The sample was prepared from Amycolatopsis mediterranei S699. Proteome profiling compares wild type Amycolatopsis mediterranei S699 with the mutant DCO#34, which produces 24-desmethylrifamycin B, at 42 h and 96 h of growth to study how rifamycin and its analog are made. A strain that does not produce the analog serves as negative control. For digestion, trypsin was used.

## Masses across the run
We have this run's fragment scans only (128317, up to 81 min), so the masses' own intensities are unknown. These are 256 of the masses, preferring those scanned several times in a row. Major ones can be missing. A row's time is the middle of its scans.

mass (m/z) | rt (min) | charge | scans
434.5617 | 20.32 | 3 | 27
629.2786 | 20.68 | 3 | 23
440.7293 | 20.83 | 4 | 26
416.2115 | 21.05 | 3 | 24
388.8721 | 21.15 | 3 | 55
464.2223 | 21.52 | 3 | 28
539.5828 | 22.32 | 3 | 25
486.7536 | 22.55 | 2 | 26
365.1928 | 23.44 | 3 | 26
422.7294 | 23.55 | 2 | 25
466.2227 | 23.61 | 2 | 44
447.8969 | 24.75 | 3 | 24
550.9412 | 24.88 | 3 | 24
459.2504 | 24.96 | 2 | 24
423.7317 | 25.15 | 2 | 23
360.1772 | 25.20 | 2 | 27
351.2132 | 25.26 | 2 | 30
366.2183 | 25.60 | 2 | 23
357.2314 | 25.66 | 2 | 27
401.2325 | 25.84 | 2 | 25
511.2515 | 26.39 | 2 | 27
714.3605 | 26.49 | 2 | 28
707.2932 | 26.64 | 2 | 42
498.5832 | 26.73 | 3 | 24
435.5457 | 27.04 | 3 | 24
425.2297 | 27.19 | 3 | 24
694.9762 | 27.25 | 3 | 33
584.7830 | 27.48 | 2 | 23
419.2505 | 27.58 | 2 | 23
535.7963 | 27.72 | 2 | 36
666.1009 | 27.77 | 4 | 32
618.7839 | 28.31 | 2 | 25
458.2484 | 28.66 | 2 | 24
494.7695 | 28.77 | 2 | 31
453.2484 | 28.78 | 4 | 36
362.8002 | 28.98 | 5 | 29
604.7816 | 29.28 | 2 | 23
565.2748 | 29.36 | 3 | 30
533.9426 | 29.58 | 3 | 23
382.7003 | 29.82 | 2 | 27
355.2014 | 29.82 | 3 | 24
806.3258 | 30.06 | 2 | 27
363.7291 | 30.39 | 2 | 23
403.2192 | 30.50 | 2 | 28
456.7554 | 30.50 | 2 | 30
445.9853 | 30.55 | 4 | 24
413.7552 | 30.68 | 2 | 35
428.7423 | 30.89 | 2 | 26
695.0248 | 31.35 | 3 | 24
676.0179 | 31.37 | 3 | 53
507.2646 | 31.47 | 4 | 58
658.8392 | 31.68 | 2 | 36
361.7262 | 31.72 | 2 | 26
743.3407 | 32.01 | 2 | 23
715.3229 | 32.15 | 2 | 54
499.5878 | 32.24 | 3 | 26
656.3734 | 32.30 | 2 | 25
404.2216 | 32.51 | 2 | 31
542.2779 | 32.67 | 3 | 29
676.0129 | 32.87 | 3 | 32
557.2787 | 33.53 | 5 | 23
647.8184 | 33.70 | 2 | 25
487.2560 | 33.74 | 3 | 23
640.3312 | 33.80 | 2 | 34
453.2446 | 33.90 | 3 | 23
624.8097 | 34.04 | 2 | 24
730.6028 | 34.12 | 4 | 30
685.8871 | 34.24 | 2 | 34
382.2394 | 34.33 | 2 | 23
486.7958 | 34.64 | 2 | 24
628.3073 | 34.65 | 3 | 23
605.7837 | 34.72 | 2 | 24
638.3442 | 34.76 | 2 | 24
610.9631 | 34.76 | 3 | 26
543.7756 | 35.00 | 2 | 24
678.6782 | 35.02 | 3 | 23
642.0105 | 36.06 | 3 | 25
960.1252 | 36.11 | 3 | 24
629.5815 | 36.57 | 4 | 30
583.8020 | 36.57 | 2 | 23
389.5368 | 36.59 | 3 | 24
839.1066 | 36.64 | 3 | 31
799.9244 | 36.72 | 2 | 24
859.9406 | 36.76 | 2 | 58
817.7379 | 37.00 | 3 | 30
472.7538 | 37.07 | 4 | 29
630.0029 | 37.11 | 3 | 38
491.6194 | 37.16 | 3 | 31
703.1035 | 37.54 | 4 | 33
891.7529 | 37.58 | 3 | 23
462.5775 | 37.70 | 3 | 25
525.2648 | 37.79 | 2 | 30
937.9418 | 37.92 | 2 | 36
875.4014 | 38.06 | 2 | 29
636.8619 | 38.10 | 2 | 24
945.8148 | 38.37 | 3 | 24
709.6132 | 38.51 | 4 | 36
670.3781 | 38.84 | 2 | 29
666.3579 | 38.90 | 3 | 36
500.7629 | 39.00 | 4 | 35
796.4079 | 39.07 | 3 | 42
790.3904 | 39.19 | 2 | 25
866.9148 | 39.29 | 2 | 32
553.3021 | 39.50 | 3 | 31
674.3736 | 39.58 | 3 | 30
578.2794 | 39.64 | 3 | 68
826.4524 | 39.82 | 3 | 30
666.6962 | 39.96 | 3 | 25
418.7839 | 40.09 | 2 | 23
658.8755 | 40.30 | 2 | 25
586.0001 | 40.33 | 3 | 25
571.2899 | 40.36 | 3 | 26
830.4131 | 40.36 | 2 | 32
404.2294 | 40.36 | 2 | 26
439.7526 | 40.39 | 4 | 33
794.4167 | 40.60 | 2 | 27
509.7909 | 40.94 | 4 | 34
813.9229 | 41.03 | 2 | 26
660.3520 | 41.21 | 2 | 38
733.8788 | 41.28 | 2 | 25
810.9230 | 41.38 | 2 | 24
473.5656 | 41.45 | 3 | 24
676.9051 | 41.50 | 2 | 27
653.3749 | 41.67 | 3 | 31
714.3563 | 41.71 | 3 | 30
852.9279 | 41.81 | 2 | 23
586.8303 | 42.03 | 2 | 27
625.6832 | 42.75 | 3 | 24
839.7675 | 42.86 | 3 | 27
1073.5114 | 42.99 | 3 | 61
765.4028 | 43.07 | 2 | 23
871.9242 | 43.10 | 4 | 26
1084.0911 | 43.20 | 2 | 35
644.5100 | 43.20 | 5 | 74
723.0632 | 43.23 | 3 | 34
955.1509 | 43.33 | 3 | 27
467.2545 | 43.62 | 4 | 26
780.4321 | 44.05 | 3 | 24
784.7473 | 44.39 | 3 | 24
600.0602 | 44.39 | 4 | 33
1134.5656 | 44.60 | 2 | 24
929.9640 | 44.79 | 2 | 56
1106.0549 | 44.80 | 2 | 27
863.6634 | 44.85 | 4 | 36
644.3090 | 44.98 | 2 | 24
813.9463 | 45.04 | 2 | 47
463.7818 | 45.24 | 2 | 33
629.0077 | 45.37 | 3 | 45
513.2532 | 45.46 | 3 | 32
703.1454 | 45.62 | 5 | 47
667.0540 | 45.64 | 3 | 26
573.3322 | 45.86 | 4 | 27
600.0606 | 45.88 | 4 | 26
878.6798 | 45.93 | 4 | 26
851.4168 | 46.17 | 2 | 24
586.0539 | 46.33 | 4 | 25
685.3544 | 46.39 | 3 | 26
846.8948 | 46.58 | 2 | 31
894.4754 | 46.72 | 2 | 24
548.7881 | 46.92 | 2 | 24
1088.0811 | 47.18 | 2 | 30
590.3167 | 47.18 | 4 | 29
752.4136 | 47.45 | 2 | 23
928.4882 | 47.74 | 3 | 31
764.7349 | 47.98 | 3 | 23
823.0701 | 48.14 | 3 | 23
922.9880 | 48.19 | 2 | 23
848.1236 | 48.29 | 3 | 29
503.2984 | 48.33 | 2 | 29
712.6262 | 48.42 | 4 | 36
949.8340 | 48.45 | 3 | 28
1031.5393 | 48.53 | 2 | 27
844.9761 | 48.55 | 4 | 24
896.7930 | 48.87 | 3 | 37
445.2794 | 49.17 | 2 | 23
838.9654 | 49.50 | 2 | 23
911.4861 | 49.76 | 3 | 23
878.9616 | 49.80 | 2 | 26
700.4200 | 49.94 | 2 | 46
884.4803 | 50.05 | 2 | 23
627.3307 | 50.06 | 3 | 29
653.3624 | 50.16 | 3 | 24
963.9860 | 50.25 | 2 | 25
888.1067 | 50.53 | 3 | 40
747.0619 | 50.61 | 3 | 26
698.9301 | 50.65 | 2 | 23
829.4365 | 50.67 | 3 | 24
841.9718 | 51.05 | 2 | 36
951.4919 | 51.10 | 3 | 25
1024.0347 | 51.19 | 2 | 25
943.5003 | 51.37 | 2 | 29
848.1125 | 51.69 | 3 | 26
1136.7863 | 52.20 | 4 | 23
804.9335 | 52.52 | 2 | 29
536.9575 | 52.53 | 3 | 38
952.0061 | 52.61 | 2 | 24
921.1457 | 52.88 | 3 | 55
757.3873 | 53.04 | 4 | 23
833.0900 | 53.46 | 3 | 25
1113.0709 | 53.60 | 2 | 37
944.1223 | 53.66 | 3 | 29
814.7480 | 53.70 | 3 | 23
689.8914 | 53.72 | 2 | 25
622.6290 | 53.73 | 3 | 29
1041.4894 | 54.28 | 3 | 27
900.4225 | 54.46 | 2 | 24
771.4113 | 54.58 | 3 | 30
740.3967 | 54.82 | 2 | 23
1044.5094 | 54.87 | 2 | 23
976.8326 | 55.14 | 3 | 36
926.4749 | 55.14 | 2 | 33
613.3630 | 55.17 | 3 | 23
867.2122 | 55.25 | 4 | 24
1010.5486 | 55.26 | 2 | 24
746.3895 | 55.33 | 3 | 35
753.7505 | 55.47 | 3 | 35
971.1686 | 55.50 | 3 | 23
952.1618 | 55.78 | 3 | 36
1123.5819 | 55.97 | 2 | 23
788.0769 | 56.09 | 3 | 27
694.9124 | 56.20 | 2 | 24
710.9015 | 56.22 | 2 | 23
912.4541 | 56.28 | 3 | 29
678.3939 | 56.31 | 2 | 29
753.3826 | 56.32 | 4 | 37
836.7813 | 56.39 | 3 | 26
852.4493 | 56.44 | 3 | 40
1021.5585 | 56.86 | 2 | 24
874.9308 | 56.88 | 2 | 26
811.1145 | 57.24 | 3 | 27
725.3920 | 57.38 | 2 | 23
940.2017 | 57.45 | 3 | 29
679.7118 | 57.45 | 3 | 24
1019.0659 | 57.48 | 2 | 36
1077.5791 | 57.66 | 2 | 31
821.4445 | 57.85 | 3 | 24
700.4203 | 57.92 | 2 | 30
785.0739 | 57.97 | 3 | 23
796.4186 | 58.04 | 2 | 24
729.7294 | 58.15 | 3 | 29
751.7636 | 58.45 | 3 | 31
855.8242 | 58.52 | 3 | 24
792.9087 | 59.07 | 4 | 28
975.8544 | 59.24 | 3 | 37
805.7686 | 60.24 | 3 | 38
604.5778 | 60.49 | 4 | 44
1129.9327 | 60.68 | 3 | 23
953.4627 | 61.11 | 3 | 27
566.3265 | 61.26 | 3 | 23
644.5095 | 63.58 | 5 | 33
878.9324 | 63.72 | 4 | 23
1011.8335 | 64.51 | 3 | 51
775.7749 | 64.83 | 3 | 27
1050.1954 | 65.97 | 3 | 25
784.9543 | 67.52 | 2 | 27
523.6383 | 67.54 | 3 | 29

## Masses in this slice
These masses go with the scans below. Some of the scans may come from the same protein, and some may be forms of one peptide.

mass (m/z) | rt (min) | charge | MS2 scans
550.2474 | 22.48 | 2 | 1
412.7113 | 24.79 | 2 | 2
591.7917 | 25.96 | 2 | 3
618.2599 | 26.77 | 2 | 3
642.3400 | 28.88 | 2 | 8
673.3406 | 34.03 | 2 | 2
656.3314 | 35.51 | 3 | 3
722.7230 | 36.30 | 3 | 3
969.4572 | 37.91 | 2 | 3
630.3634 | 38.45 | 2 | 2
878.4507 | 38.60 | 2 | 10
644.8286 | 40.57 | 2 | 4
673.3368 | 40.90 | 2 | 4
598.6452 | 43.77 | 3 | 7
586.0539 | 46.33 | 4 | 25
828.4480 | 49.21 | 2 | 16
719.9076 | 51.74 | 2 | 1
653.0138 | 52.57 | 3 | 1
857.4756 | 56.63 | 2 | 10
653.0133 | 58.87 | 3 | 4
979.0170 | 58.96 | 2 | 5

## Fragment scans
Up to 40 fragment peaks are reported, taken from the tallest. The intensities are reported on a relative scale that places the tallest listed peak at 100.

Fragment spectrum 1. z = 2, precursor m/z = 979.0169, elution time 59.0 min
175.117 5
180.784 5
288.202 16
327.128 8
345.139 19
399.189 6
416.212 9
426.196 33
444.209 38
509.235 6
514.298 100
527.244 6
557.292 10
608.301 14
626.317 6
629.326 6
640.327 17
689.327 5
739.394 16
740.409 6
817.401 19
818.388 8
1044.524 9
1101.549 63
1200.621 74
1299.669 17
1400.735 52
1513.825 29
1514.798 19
Ions assigned:
- 175.117: y1
- 288.202: y2
- 514.298: y4
- 629.326: y5
- 817.401: y7
- 1044.524: y9
- 1101.549: y10
- 1200.621: y11
- 1299.669: y12
- 1400.735: y13
- 1513.825: y14
- 345.139: b4
- 444.209: b5
- 557.292: b6
- 327.128: b4-H2O
- 426.196: b5-H2O
- 640.327: b7-H2O
- 739.394: b8-H2O
- 416.212: a5
ID: AGDTVITVVGNLTSDPELR
Confidence in the match: 0.99
Source protein: Single-stranded DNA-binding protein (RAM_47675, A0A9R0UKH7)

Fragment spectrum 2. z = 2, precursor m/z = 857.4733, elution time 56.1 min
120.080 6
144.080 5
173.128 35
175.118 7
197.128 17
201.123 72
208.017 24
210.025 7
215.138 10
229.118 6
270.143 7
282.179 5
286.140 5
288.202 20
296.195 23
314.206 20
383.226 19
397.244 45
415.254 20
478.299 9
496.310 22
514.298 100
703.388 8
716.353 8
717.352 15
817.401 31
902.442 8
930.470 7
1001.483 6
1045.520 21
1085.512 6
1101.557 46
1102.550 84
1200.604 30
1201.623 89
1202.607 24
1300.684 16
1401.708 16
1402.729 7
Relative to scan 1, this peptide measures about 243.09 Da lighter. Recurring here: scan 1's y1, y2, y4, y7, y10 and y11. Shifted by that mass: scan 1's b5 to 201.123 (b2 here), b6 to 314.206 (b3 here).
Ions assigned:
- 175.118: y1
- 288.202: y2
- 514.298: y4
- 716.353: y6
- 817.401: y7
- 1101.557: y10
- 1200.604: y11
- 201.123: b2
- 314.206: b3
- 415.254: b4
- 296.195: b3-H2O
- 397.244: b4-H2O
- 496.310: b5-H2O
- 173.128: a2
- 197.128: IT-H2O internal
- 215.138: IT internal
ID: TVITVVGNLTSDPELR
Confidence in the match: 0.99
Source protein: Single-stranded DNA-binding protein (RAM_47675, A0A9R0UKH7)

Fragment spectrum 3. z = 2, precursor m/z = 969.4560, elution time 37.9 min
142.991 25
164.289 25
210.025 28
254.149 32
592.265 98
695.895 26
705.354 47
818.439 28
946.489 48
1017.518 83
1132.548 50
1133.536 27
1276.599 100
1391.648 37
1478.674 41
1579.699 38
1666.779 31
Ions assigned:
- 592.265: y5
- 705.354: y6
- 818.439: y7
- 946.489: y9
- 1017.518: y10
- 1132.548: y11
- 1276.599: y13
- 1391.648: y14
- 1478.674: y15
- 1579.699: y16
- 1666.779: y17
- 254.149: b3-H2O
ID: GTLSTSDGSDAGALIDNTSR
Confidence in the match: 0.99
Source protein: Alpha-1,2-mannosidase (RAM_23660, A0A9R0NYW6)

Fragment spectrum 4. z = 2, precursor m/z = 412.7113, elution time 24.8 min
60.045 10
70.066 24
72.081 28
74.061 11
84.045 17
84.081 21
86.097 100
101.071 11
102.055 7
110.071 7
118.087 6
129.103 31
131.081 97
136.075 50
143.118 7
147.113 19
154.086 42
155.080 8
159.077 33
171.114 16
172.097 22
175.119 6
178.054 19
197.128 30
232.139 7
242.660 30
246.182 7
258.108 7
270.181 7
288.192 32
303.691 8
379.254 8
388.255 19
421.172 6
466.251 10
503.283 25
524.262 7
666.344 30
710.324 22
Ions assigned:
- 147.113: y1
- 246.182: y2
- 388.255: y4
- 503.283: y5
- 666.344: y6
- 159.077: b2
- 129.103: y1-H2O
- 60.045: a1
- 131.081: a2
- 258.108: DAA internal
- 421.172: AYDA internal
- 72.081: imm V
- 84.081: imm K-NH3
- 136.075: imm Y
ID: SAYDAAVK
Confidence in the match: 0.99
Source protein: Alpha-1,2-mannosidase (RAM_23660, A0A9R0NYW6)

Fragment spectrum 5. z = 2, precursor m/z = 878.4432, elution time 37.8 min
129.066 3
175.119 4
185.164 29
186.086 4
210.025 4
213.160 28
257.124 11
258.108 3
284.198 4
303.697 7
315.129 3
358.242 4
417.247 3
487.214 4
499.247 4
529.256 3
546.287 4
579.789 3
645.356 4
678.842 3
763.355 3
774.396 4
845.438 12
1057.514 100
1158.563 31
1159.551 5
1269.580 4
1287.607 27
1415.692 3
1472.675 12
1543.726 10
Ions assigned:
- 175.119: y1
- 417.247: y3
- 546.287: y4
- 645.356: y5
- 774.396: y6
- 845.438: y7
- 1057.514: y9
- 529.256: y9²⁺
- 1158.563: y10
- 579.789: y10²⁺
- 1287.607: y11
- 1472.675: y13
- 1543.726: y14
- 213.160: b2
- 284.198: b3
- 1269.580: y11-H2O
- 763.355: y14-H2O²⁺
- 185.164: a2
- 129.066: AG internal
- 186.086: GQ internal
- 257.124: AGQ internal
- 258.108: QE internal
- 315.129: GQE internal
ID: IVAGQETPDAEVEEIR
Confidence in the match: 0.99
Source protein: Enoyl-CoA hydratase (RAM_26935, A0A9R0P0B4)

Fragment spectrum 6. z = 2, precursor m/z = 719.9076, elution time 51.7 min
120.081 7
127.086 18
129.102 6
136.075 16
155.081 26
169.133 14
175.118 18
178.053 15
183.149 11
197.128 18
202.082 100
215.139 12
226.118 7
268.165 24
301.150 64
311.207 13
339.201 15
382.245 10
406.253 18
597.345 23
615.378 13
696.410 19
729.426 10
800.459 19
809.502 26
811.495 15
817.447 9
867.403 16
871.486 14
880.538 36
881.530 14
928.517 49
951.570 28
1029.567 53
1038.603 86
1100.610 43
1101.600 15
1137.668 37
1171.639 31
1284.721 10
Ions assigned:
- 175.118: y1
- 729.426: y6
- 800.459: y7
- 928.517: y9
- 1029.567: y10
- 1100.610: y11
- 1171.639: y12
- 1284.721: y13
- 155.081: b2
- 268.165: b3
- 339.201: b4
- 127.086: a2
- 311.207: a4
ID: GPLAATGAAEVVLNR
Confidence in the match: 0.99
Source protein: Alpha-1,2-mannosidase (RAM_23660, A0A9R0NYW6)
Probable co-eluting peptide: SNVVSAALVTHALR (2+), giving b2 202.082, b3 301.150, y5 597.345, y6 696.410, y8 880.538, y9 951.570, y10 1038.603, y11 1137.668

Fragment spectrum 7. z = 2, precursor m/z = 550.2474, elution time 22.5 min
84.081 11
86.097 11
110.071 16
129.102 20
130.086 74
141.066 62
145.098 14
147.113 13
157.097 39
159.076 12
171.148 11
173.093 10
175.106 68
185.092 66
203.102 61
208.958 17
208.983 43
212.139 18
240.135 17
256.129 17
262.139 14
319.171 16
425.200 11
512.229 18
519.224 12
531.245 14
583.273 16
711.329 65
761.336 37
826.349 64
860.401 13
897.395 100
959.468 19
Ions assigned:
- 147.113: y1
- 262.139: y2
- 425.200: y3
- 512.229: y4
- 583.273: y5
- 711.329: y7
- 826.349: y8
- 897.395: y9
- 203.102: b2
- 129.102: y1-H2O
- 130.086: y1-NH3
- 185.092: b2-H2O
- 256.129: b3-H2O
- 175.106: a2
- 141.066: AS-H2O internal
- 145.098: TA-CO internal
- 159.076: AS internal
- 173.093: TA internal
- 84.081: imm K-NH3
ID: TTADGAASYDK
Confidence in the match: 0.99
Source protein: Enoyl-CoA hydratase (RAM_26935, A0A9R0P0B4)

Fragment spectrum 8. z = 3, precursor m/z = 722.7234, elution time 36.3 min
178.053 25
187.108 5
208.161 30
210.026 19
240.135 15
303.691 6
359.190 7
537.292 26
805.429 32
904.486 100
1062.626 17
Ions assigned:
- 805.429: y15²⁺
- 904.486: y17²⁺
- 187.108: b2
- 359.190: b4
- 240.135: b3-H2O
ID: VSATPTPPASLRPSDNVVTTR
Confidence in the match: 0.60
Source protein: Alpha-1,2-mannosidase (RAM_23660, A0A9R0NYW6), if the peptide is right

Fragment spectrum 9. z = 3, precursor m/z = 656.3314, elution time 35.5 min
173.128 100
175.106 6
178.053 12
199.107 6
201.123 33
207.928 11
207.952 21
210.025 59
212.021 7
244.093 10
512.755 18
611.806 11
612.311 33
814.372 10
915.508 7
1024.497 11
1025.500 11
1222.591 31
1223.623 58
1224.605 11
Ions assigned:
- 814.372: y8
- 1024.497: y10
- 512.755: y10²⁺
- 1222.591: y12
- 611.806: y12²⁺
- 201.123: b2
- 173.128: a2
- 199.107: PT internal
- 244.093: GDA internal
- 1025.500: y10 M+1
ID: SITTGDAVPTPLHDETGAGK
Confidence in the match: 0.60
Source protein: Alpha-1,2-mannosidase (RAM_23660, A0A9R0NYW6), if the peptide is right

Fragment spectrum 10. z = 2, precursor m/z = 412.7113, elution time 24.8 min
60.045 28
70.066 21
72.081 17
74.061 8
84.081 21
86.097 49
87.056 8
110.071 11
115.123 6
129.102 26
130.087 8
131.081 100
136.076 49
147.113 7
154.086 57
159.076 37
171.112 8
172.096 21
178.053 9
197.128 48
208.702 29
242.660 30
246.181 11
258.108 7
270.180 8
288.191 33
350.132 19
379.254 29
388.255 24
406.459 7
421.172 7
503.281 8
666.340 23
Same precursor as scan 4 and at about the same time. Shared peaks include that scan's b2, y1, y2, y4, y5 and y6.
Ions assigned:
- 147.113: y1
- 246.181: y2
- 388.255: y4
- 503.281: y5
- 666.340: y6
- 159.076: b2
- 129.102: y1-H2O
- 130.087: y1-NH3
- 60.045: a1
- 131.081: a2
- 171.112: AV internal
- 258.108: DAA internal
- 350.132: AYD internal
- 421.172: AYDA internal
- 72.081: imm V
- 84.081: imm K-NH3
- 136.076: imm Y
ID: SAYDAAVK
Confidence in the match: 0.99
Source protein: Alpha-1,2-mannosidase (RAM_23660, A0A9R0NYW6)

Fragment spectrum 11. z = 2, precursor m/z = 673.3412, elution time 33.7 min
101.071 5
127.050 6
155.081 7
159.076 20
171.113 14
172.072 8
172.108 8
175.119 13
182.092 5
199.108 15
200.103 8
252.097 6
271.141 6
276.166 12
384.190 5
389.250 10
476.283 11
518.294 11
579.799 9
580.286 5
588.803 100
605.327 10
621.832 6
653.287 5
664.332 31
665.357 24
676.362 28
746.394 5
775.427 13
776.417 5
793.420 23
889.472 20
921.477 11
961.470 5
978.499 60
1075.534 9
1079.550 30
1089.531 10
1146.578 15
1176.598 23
Ions assigned:
- 175.119: y1
- 276.166: y2
- 389.250: y3
- 476.283: y4
- 605.327: y5
- 676.362: y6
- 775.427: y7
- 889.472: y8
- 1075.534: y9
- 1146.578: y10
- 200.103: b2
- 271.141: b3
- 182.092: b2-H2O
- 653.287: b6-NH3
- 101.071: a1
- 172.108: a2
- 664.332: precursor-H2O²⁺
ID: QAAE(cam)NVAESLTR
Confidence in the match: 0.90
Source protein: Single-stranded DNA-binding protein (RAM_47675, A0A9R0UKH7)

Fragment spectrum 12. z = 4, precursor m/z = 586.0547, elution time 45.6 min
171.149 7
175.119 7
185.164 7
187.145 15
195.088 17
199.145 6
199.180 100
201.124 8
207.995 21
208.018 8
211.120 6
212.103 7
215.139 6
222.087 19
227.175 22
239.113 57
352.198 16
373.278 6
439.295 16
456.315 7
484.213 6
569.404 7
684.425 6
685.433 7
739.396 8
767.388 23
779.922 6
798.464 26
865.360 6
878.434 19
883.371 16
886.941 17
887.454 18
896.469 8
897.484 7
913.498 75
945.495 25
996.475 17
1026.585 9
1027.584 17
Ions assigned: no assignments
ID: unknown

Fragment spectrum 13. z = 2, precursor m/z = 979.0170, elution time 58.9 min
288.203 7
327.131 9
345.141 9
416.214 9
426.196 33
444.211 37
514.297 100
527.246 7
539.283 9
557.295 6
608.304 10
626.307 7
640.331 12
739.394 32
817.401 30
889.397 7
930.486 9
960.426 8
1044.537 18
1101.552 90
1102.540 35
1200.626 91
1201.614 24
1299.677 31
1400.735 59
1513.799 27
The same precursor as scan 1 and at about the same time. Shared peaks include scan 1's y4, y7, y9, y10, y11, y12, y13 and y14.
Ions assigned:
- 288.203: y2
- 514.297: y4
- 817.401: y7
- 930.486: y8
- 1044.537: y9
- 1101.552: y10
- 1200.626: y11
- 1299.677: y12
- 1400.735: y13
- 1513.799: y14
- 345.141: b4
- 444.211: b5
- 557.295: b6
- 327.131: b4-H2O
- 426.196: b5-H2O
- 539.283: b6-H2O
- 640.331: b7-H2O
- 739.394: b8-H2O
- 416.214: a5
ID: AGDTVITVVGNLTSDPELR
Confidence in the match: 0.99
Source protein: Single-stranded DNA-binding protein (RAM_47675, A0A9R0UKH7)

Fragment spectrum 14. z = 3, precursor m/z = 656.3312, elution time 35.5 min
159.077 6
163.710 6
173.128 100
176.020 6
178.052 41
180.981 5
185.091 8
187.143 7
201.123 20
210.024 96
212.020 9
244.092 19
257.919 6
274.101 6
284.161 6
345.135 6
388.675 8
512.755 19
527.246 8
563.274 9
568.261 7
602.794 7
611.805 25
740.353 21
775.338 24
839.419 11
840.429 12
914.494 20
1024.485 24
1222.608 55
Ions assigned:
- 512.755: y10²⁺
- 563.274: y11²⁺
- 1222.608: y12
- 611.805: y12²⁺
- 201.123: b2
- 602.794: y12-H2O²⁺
- 284.161: b3-H2O
- 173.128: a2
- 159.077: TG internal
- 244.092: GDA internal
- 274.101: TGD internal
ID: SITTGDAVPTPLHDETGAGK
Confidence in the match: 0.60
Source protein: Alpha-1,2-mannosidase (RAM_23660, A0A9R0NYW6), if the peptide is right

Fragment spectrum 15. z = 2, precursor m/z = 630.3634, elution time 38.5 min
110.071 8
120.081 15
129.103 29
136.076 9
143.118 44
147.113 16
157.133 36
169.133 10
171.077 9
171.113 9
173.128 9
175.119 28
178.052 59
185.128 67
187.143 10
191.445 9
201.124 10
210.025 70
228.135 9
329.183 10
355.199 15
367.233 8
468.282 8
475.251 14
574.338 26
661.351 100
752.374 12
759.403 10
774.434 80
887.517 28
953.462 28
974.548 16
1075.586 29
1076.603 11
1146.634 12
Ions assigned:
- 147.113: y1
- 475.251: y4
- 661.351: y6
- 774.434: y7
- 887.517: y8
- 974.548: y9
- 1146.634: y11
- 185.128: b2
- 129.103: y1-H2O
- 201.124: y2-NH3
- 329.183: y3-NH3
- 355.199: b4-H2O
- 468.282: b5-H2O
- 157.133: a2
ID: IATSLISVEQAK
Confidence in the match: 0.99
Source protein: Alpha-1,2-mannosidase (RAM_23660, A0A9R0NYW6)

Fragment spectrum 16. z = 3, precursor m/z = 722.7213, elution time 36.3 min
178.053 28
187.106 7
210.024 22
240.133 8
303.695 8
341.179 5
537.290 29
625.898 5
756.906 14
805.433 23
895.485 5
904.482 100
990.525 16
Ions assigned:
- 756.906: y14²⁺
- 805.433: y15²⁺
- 904.482: y17²⁺
- 990.525: y19²⁺
- 187.106: b2
- 240.133: b3-H2O
- 341.179: b4-H2O
ID: VSATPTPPASLRPSDNVVTTR
Confidence in the match: 0.90
Source protein: Alpha-1,2-mannosidase (RAM_23660, A0A9R0NYW6)

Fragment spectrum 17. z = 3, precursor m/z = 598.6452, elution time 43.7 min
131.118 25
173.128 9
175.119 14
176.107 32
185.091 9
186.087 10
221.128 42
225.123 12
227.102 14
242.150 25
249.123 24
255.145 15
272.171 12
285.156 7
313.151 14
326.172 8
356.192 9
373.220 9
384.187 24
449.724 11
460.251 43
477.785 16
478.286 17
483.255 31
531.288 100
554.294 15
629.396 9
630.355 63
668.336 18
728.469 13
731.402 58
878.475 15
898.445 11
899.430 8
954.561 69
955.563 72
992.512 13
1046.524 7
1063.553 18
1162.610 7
Ions assigned:
- 175.119: y1
- 272.171: y2
- 373.220: y3
- 460.251: y4
- 531.288: y5
- 630.355: y6
- 731.402: y7
- 878.475: y8
- 992.512: y9
- 1063.553: y10
- 1162.610: y11
- 249.123: b2
- 255.145: y2-NH3
- 356.192: y3-NH3
- 1046.524: y10-NH3
- 898.445: b10-H2O
- 899.430: b10-NH3
- 221.128: a2
- 185.091: PS internal
- 186.087: AN internal
- 242.150: AAV internal
- 285.156: VAN internal
- 313.151: PSGA internal
- 384.187: PSGAA internal
- 483.255: PSGAAV internal
ID: FTPSGAAVANFTVASTPR
Confidence in the match: 0.95
Source protein: Single-stranded DNA-binding protein (RAM_47675, A0A9R0UKH7)

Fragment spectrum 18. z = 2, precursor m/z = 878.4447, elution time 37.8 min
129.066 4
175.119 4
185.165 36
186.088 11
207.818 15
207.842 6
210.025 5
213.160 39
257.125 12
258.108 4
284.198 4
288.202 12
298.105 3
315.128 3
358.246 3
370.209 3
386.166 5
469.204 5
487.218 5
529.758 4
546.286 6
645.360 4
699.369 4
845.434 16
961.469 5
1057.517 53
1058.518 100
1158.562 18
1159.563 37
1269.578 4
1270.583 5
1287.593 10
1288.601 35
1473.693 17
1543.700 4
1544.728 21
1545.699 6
Same precursor as scan 5 and at about the same time. Recurring here: that scan's y1, y4, y5, y7, y9, y10, y11 and y14.
Ions assigned:
- 175.119: y1
- 288.202: y2
- 546.286: y4
- 645.360: y5
- 845.434: y7
- 1057.517: y9
- 1158.562: y10
- 1287.593: y11
- 1543.700: y14
- 213.160: b2
- 284.198: b3
- 699.369: b7
- 1269.578: y11-H2O
- 1270.583: y11-NH3
- 185.165: a2
- 129.066: AG internal
- 186.088: GQ internal
- 257.125: AGQ internal
- 258.108: QE internal
- 315.128: GQE internal
- 386.166: AGQE internal
ID: IVAGQETPDAEVEEIR
Confidence in the match: 0.99
Source protein: Enoyl-CoA hydratase (RAM_26935, A0A9R0P0B4)

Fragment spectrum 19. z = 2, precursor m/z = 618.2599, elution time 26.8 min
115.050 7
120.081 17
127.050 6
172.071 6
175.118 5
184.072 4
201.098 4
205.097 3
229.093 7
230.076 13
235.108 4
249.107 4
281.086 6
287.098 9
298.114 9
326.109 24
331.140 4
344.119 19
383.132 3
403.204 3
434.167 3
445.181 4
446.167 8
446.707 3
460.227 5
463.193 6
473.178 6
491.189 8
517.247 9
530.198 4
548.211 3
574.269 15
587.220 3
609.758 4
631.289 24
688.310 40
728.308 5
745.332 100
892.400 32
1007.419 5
Ions assigned:
- 175.118: y1
- 403.204: y4
- 460.227: y5
- 517.247: y6
- 574.269: y7
- 631.289: y8
- 688.310: y9
- 745.332: y10
- 892.400: y11
- 446.707: y11²⁺
- 1007.419: y12
- 115.050: b2
- 172.071: b3
- 229.093: b4
- 344.119: b5
- 491.189: b6
- 548.211: b7
- 728.308: y10-NH3
- 326.109: b5-H2O
- 473.178: b6-H2O
- 530.198: b7-H2O
- 587.220: b8-H2O
- 201.098: a4
- 463.193: a6
- 205.097: FG internal
- 230.076: GGD internal
- 287.098: GGGD internal
- 120.081: imm F
ID: GGGGDFGGGGGGGGNR
Confidence in the match: 0.99
Source protein: Single-stranded DNA-binding protein (RAM_47675, A0A9R0UKH7)

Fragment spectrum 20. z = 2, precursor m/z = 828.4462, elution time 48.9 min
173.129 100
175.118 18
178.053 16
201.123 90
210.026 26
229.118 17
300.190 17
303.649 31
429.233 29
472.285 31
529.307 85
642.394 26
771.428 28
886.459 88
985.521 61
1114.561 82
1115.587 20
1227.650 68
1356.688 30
Ions assigned:
- 175.118: y1
- 472.285: y4
- 529.307: y5
- 642.394: y6
- 771.428: y7
- 886.459: y8
- 985.521: y9
- 1114.561: y10
- 1227.650: y11
- 1356.688: y12
- 201.123: b2
- 300.190: b3
- 429.233: b4
- 173.129: a2
- 229.118: VE internal
ID: TVVELEVDEIGPSLR
Confidence in the match: 0.99
Source protein: Single-stranded DNA-binding protein (RAM_47675, A0A9R0UKH7)

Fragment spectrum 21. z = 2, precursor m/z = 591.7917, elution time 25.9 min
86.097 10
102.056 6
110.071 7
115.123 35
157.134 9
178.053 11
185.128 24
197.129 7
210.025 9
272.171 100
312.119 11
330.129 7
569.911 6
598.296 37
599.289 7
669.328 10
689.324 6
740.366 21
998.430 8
Ions assigned:
- 272.171: y2
- 598.296: y5
- 669.328: y6
- 740.366: y7
- 185.128: b2
- 157.134: a2
- 312.119: AEE-H2O internal
- 330.129: AEE internal
- 86.097: imm L/I
- 102.056: imm E
ID: LAEEAAPNDPR
Confidence in the match: 0.99
Source protein: Alpha-1,2-mannosidase (RAM_23660, A0A9R0NYW6)

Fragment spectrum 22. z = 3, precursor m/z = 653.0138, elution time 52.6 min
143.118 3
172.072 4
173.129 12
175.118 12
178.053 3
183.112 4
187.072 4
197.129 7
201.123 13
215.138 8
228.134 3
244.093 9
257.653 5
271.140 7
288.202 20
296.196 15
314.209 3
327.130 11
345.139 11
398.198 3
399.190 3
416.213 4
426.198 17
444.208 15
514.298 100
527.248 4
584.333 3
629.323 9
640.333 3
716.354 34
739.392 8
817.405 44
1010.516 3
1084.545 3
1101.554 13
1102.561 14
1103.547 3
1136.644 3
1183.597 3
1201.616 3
The same neutral mass as scan 13, at another charge, but 6 min earlier. The peaks in common include that scan's b4, b5, y2, y4, y7 and y10.
Ions assigned:
- 175.118: y1
- 288.202: y2
- 514.298: y4
- 257.653: y4²⁺
- 629.323: y5
- 716.354: y6
- 817.405: y7
- 1101.554: y10
- 244.093: b3
- 345.139: b4
- 444.208: b5
- 1183.597: y11-NH3
- 327.130: b4-H2O
- 426.198: b5-H2O
- 640.333: b7-H2O
- 739.392: b8-H2O
- 1010.516: b11-NH3
- 416.213: a5
- 172.072: GN internal
- 173.129: TV-CO internal
- 183.112: TV-H2O internal
- 197.129: IT-H2O internal
- 201.123: TV internal
- 215.138: IT internal
- 228.134: NL internal
- 271.140: VGN internal
- 296.196: TVI-H2O internal
- 314.209: TVI internal
- 1102.561: y10 M+1
ID: AGDTVITVVGNLTSDPELR
Confidence in the match: 0.99
Source protein: Single-stranded DNA-binding protein (RAM_47675, A0A9R0UKH7)

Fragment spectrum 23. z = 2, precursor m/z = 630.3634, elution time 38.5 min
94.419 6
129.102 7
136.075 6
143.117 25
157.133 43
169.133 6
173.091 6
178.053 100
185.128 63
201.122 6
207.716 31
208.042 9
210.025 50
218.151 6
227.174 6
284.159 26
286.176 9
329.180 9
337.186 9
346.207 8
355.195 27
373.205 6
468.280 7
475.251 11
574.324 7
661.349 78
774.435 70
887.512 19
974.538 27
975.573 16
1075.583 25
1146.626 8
Same precursor as scan 15 and at about the same time. Shared peaks include that scan's b2, y4, y6, y7, y8, y9 and y11.
Ions assigned:
- 218.151: y2
- 346.207: y3
- 475.251: y4
- 574.324: y5
- 661.349: y6
- 774.435: y7
- 887.512: y8
- 974.538: y9
- 1075.583: y10
- 1146.626: y11
- 185.128: b2
- 286.176: b3
- 373.205: b4
- 129.102: y1-H2O
- 201.122: y2-NH3
- 329.180: y3-NH3
- 355.195: b4-H2O
- 468.280: b5-H2O
- 157.133: a2
- 173.091: AT internal
- 227.174: LI internal
ID: IATSLISVEQAK
Confidence in the match: 0.99
Source protein: Alpha-1,2-mannosidase (RAM_23660, A0A9R0NYW6)

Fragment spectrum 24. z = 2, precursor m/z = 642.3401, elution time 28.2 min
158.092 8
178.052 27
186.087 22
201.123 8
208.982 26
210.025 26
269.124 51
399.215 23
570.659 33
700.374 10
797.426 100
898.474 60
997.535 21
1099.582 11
Ions assigned:
- 700.374: y7
- 797.426: y8
- 399.215: y8²⁺
- 898.474: y9
- 997.535: y10
- 186.087: b2
- 269.124: b3-H2O
- 158.092: a2
- 201.123: TV internal
ID: NATVTPPNSAVGR
Confidence in the match: 0.90
Source protein: Alpha-1,2-mannosidase (RAM_23660, A0A9R0NYW6)

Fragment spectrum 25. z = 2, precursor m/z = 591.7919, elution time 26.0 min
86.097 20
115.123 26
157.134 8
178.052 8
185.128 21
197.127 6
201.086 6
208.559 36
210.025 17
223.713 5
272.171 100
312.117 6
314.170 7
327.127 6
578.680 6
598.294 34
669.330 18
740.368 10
The same precursor as scan 21 and at about the same time. The peaks in common include scan 21's b2, y2, y5, y6 and y7.
Ions assigned:
- 272.171: y2
- 598.294: y5
- 669.330: y6
- 740.368: y7
- 185.128: b2
- 314.170: b3
- 157.134: a2
- 201.086: AE internal
- 327.127: PND internal
- 86.097: imm L/I
ID: LAEEAAPNDPR
Confidence in the match: 0.99
Source protein: Alpha-1,2-mannosidase (RAM_23660, A0A9R0NYW6)

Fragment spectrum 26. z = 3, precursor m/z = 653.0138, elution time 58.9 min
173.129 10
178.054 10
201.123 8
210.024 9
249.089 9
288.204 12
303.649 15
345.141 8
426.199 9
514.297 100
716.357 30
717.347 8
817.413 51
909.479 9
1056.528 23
The same precursor as scan 22, but 6 min later. Recurring here: that scan's b4, y2, y4, y6 and y7.
Ions assigned:
- 288.204: y2
- 514.297: y4
- 716.357: y6
- 817.413: y7
- 345.141: b4
- 426.199: b5-H2O
- 173.129: TV-CO internal
- 201.123: TV internal
ID: AGDTVITVVGNLTSDPELR
Confidence in the match: 0.90
Source protein: Single-stranded DNA-binding protein (RAM_47675, A0A9R0UKH7)

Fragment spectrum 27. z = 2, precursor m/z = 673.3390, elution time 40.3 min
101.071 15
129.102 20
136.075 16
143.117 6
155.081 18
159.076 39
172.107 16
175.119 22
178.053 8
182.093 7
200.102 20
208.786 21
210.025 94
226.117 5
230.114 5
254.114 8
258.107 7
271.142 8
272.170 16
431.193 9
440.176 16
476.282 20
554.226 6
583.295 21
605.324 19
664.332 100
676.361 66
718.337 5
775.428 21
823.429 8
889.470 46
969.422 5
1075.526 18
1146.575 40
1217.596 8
The same precursor as scan 11, but 7 min later. Recurring here: scan 11's y1, y4, y5, y6, y7, y8, y9 and y10.
Ions assigned:
- 175.119: y1
- 476.282: y4
- 605.324: y5
- 676.361: y6
- 775.428: y7
- 889.470: y8
- 1075.526: y9
- 1146.575: y10
- 1217.596: y11
- 200.102: b2
- 271.142: b3
- 182.093: b2-H2O
- 254.114: b3-NH3
- 440.176: b4-NH3
- 554.226: b5-NH3
- 101.071: a1
- 172.107: a2
- 664.332: precursor-H2O²⁺
- 230.114: AE(cam)-CO internal
- 258.107: AE(cam) internal
ID: QAAE(cam)NVAESLTR
Confidence in the match: 0.90
Source protein: Single-stranded DNA-binding protein (RAM_47675, A0A9R0UKH7)

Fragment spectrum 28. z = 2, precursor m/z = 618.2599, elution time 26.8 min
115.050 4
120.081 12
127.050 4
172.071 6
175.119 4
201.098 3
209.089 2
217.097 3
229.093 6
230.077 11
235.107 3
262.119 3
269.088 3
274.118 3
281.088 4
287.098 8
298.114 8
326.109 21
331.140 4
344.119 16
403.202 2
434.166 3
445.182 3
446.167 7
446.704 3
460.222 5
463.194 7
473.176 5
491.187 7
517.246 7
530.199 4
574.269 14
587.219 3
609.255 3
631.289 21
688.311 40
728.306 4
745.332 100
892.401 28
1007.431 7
The same precursor as scan 19 and at about the same time. The peaks in common include that scan's y6, y7, y8, y9, y10, y11, y11²⁺ and y12.
Ions assigned:
- 175.119: y1
- 403.202: y4
- 460.222: y5
- 517.246: y6
- 574.269: y7
- 631.289: y8
- 688.311: y9
- 745.332: y10
- 892.401: y11
- 446.704: y11²⁺
- 1007.431: y12
- 115.050: b2
- 172.071: b3
- 229.093: b4
- 344.119: b5
- 491.187: b6
- 728.306: y10-NH3
- 326.109: b5-H2O
- 473.176: b6-H2O
- 530.199: b7-H2O
- 587.219: b8-H2O
- 201.098: a4
- 463.194: a6
- 609.255: precursor-H2O²⁺
- 230.077: GGD internal
- 262.119: FGG internal
- 287.098: GGGD internal
- 120.081: imm F
ID: GGGGDFGGGGGGGGNR
Confidence in the match: 0.99
Source protein: Single-stranded DNA-binding protein (RAM_47675, A0A9R0UKH7)

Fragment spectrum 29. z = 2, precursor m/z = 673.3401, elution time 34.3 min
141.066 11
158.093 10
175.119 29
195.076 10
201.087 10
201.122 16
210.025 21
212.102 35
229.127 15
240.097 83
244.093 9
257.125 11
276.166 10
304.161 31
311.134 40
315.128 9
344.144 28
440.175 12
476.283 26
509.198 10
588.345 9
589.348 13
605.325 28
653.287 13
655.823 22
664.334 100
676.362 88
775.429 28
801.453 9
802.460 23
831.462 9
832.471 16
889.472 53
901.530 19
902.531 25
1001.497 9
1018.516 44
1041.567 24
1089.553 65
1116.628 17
Ions assigned: no assignments
ID: unidentified

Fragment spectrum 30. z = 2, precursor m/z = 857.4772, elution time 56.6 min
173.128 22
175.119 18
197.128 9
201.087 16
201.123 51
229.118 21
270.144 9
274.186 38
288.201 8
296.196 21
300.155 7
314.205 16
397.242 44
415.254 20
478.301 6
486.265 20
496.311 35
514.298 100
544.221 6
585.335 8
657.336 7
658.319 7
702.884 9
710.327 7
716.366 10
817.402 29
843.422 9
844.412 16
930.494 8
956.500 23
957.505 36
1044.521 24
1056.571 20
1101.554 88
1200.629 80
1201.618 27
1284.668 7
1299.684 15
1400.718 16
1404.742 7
Same precursor as scan 2. Shared peaks include scan 2's b3, b4, y1, y2, y4, y6, y7 and y10.
Ions assigned:
- 175.119: y1
- 288.201: y2
- 514.298: y4
- 716.366: y6
- 817.402: y7
- 930.494: y8
- 1044.521: y9
- 1101.554: y10
- 1299.684: y12
- 1400.718: y13
- 201.123: b2
- 314.205: b3
- 415.254: b4
- 1200.629: b12
- 296.196: b3-H2O
- 397.242: b4-H2O
- 496.311: b5-H2O
- 173.128: a2
ID: TVITVVGNLTSDPELR
Confidence in the match: 0.99
Source protein: Single-stranded DNA-binding protein (RAM_47675, A0A9R0UKH7)

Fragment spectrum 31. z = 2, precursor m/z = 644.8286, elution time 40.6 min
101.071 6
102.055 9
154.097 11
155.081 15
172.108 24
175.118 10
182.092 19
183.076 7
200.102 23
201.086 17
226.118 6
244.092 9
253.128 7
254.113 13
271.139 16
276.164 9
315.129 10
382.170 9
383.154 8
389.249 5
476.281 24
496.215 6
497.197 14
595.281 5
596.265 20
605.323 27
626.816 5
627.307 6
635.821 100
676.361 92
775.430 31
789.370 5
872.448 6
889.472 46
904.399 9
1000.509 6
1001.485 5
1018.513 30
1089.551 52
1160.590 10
Against scan 27, this peptide measures about 57.02 Da lighter. Shared peaks include scan 27's b2, b3, y1, y4, y5, y6, y7 and y8. Moved by the same mass: scan 27's y9 to 1018.513, y10 to 1089.551, y11 to 1160.590.
Ions assigned:
- 175.118: y1
- 276.164: y2
- 389.249: y3
- 476.281: y4
- 605.323: y5
- 676.361: y6
- 775.430: y7
- 889.472: y8
- 1018.513: y9
- 1089.551: y10
- 1160.590: y11
- 200.102: b2
- 271.139: b3
- 872.448: y8-NH3
- 1000.509: y9-H2O
- 1001.485: y9-NH3
- 182.092: b2-H2O
- 183.076: b2-NH3
- 253.128: b3-H2O
- 254.113: b3-NH3
- 382.170: b4-H2O
- 383.154: b4-NH3
- 496.215: b5-H2O
- 497.197: b5-NH3
- 595.281: b6-H2O
- 596.265: b6-NH3
- 101.071: a1
- 172.108: a2
- 635.821: precursor-H2O²⁺
- 201.086: AE internal
- 244.092: EN internal
- 315.129: AEN internal
- 102.055: imm E
ID: QAAENVAESLTR
Confidence in the match: 0.99
Source protein: Single-stranded DNA-binding protein (RAM_47675, A0A9R0UKH7)

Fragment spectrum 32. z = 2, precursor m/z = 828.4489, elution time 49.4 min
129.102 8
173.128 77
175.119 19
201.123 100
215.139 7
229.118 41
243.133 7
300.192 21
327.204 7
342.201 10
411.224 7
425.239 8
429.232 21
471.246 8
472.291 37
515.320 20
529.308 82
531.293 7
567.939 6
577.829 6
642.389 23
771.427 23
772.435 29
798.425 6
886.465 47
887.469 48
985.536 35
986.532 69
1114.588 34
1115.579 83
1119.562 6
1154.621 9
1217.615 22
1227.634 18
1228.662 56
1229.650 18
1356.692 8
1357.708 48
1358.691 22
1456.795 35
Same precursor as scan 20 and at about the same time. The peaks in common include scan 20's y4, y5, y6, y7, y8, y9, y11 and y12.
Ions assigned:
- 175.119: y1
- 472.291: y4
- 529.308: y5
- 642.389: y6
- 771.427: y7
- 886.465: y8
- 985.536: y9
- 1114.588: y10
- 1227.634: y11
- 1356.692: y12
- 201.123: b2
- 300.192: b3
- 429.232: b4
- 411.224: b4-H2O
- 173.128: a2
- 215.139: EL-CO internal
- 229.118: VE internal
- 243.133: EL internal
- 342.201: VEL internal
- 471.246: VELE internal
- 887.469: y8 M+1
ID: TVVELEVDEIGPSLR
Confidence in the match: 0.99
Source protein: Single-stranded DNA-binding protein (RAM_47675, A0A9R0UKH7)

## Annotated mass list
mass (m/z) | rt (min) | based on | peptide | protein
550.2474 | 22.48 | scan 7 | TTADGAASYDK | Enoyl-CoA hydratase (A0A9R0P0B4)
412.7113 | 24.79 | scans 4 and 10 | SAYDAAVK | Alpha-1,2-mannosidase (A0A9R0NYW6)
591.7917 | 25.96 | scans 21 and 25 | LAEEAAPNDPR | Alpha-1,2-mannosidase (A0A9R0NYW6)
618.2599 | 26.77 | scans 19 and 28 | GGGGDFGGGGGGGGNR | Single-stranded DNA-binding protein (A0A9R0UKH7)
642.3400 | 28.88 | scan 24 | NATVTPPNSAVGR | Alpha-1,2-mannosidase (A0A9R0NYW6)
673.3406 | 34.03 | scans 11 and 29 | QAAE(cam)NVAESLTR | Single-stranded DNA-binding protein (A0A9R0UKH7)
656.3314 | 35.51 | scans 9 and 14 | SITTGDAVPTPLHDETGAGK (uncertain) | Alpha-1,2-mannosidase (A0A9R0NYW6), if the peptide is right
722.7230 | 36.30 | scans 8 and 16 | VSATPTPPASLRPSDNVVTTR | Alpha-1,2-mannosidase (A0A9R0NYW6)
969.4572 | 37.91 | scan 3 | GTLSTSDGSDAGALIDNTSR | Alpha-1,2-mannosidase (A0A9R0NYW6)
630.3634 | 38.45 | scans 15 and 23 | IATSLISVEQAK | Alpha-1,2-mannosidase (A0A9R0NYW6)
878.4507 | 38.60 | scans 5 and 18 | IVAGQETPDAEVEEIR | Enoyl-CoA hydratase (A0A9R0P0B4)
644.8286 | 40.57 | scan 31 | QAAENVAESLTR | Single-stranded DNA-binding protein (A0A9R0UKH7)
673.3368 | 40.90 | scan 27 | QAAE(cam)NVAESLTR | Single-stranded DNA-binding protein (A0A9R0UKH7)
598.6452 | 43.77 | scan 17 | FTPSGAAVANFTVASTPR | Single-stranded DNA-binding protein (A0A9R0UKH7)
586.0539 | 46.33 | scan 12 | not assigned | -
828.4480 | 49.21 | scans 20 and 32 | TVVELEVDEIGPSLR | Single-stranded DNA-binding protein (A0A9R0UKH7)
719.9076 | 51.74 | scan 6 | GPLAATGAAEVVLNR | Alpha-1,2-mannosidase (A0A9R0NYW6)
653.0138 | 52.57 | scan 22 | AGDTVITVVGNLTSDPELR | Single-stranded DNA-binding protein (A0A9R0UKH7)
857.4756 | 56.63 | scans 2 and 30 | TVITVVGNLTSDPELR | Single-stranded DNA-binding protein (A0A9R0UKH7)
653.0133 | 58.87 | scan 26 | AGDTVITVVGNLTSDPELR | Single-stranded DNA-binding protein (A0A9R0UKH7)
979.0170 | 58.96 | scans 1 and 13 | AGDTVITVVGNLTSDPELR | Single-stranded DNA-binding protein (A0A9R0UKH7)

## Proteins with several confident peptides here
- Scans 1, 2, 11, 13, 17, 19, 20, 22, 26, 27, 28, 30, 31 and 32: 6 peptides of Single-stranded DNA-binding protein (RAM_47675, A0A9R0UKH7). These scans cover residues 2-38, 62-73, 97-111 and 123-138 of its 171 residues.
- Scans 3, 4, 6, 10, 15, 16, 21, 23, 24 and 25: 7 peptides of Alpha-1,2-mannosidase (RAM_23660, A0A9R0NYW6). These scans cover residues 375-395, 610-621, 796-816, 856-866, 1162-1181 and 1335-1349 of its 1424 residues. Scans 8, 9 and 14 may belong here too.
- Scans 5, 7 and 18: 2 peptides of Enoyl-CoA hydratase (RAM_26935, A0A9R0P0B4). These scans cover residues 77-87 and 220-235 of its 262 residues.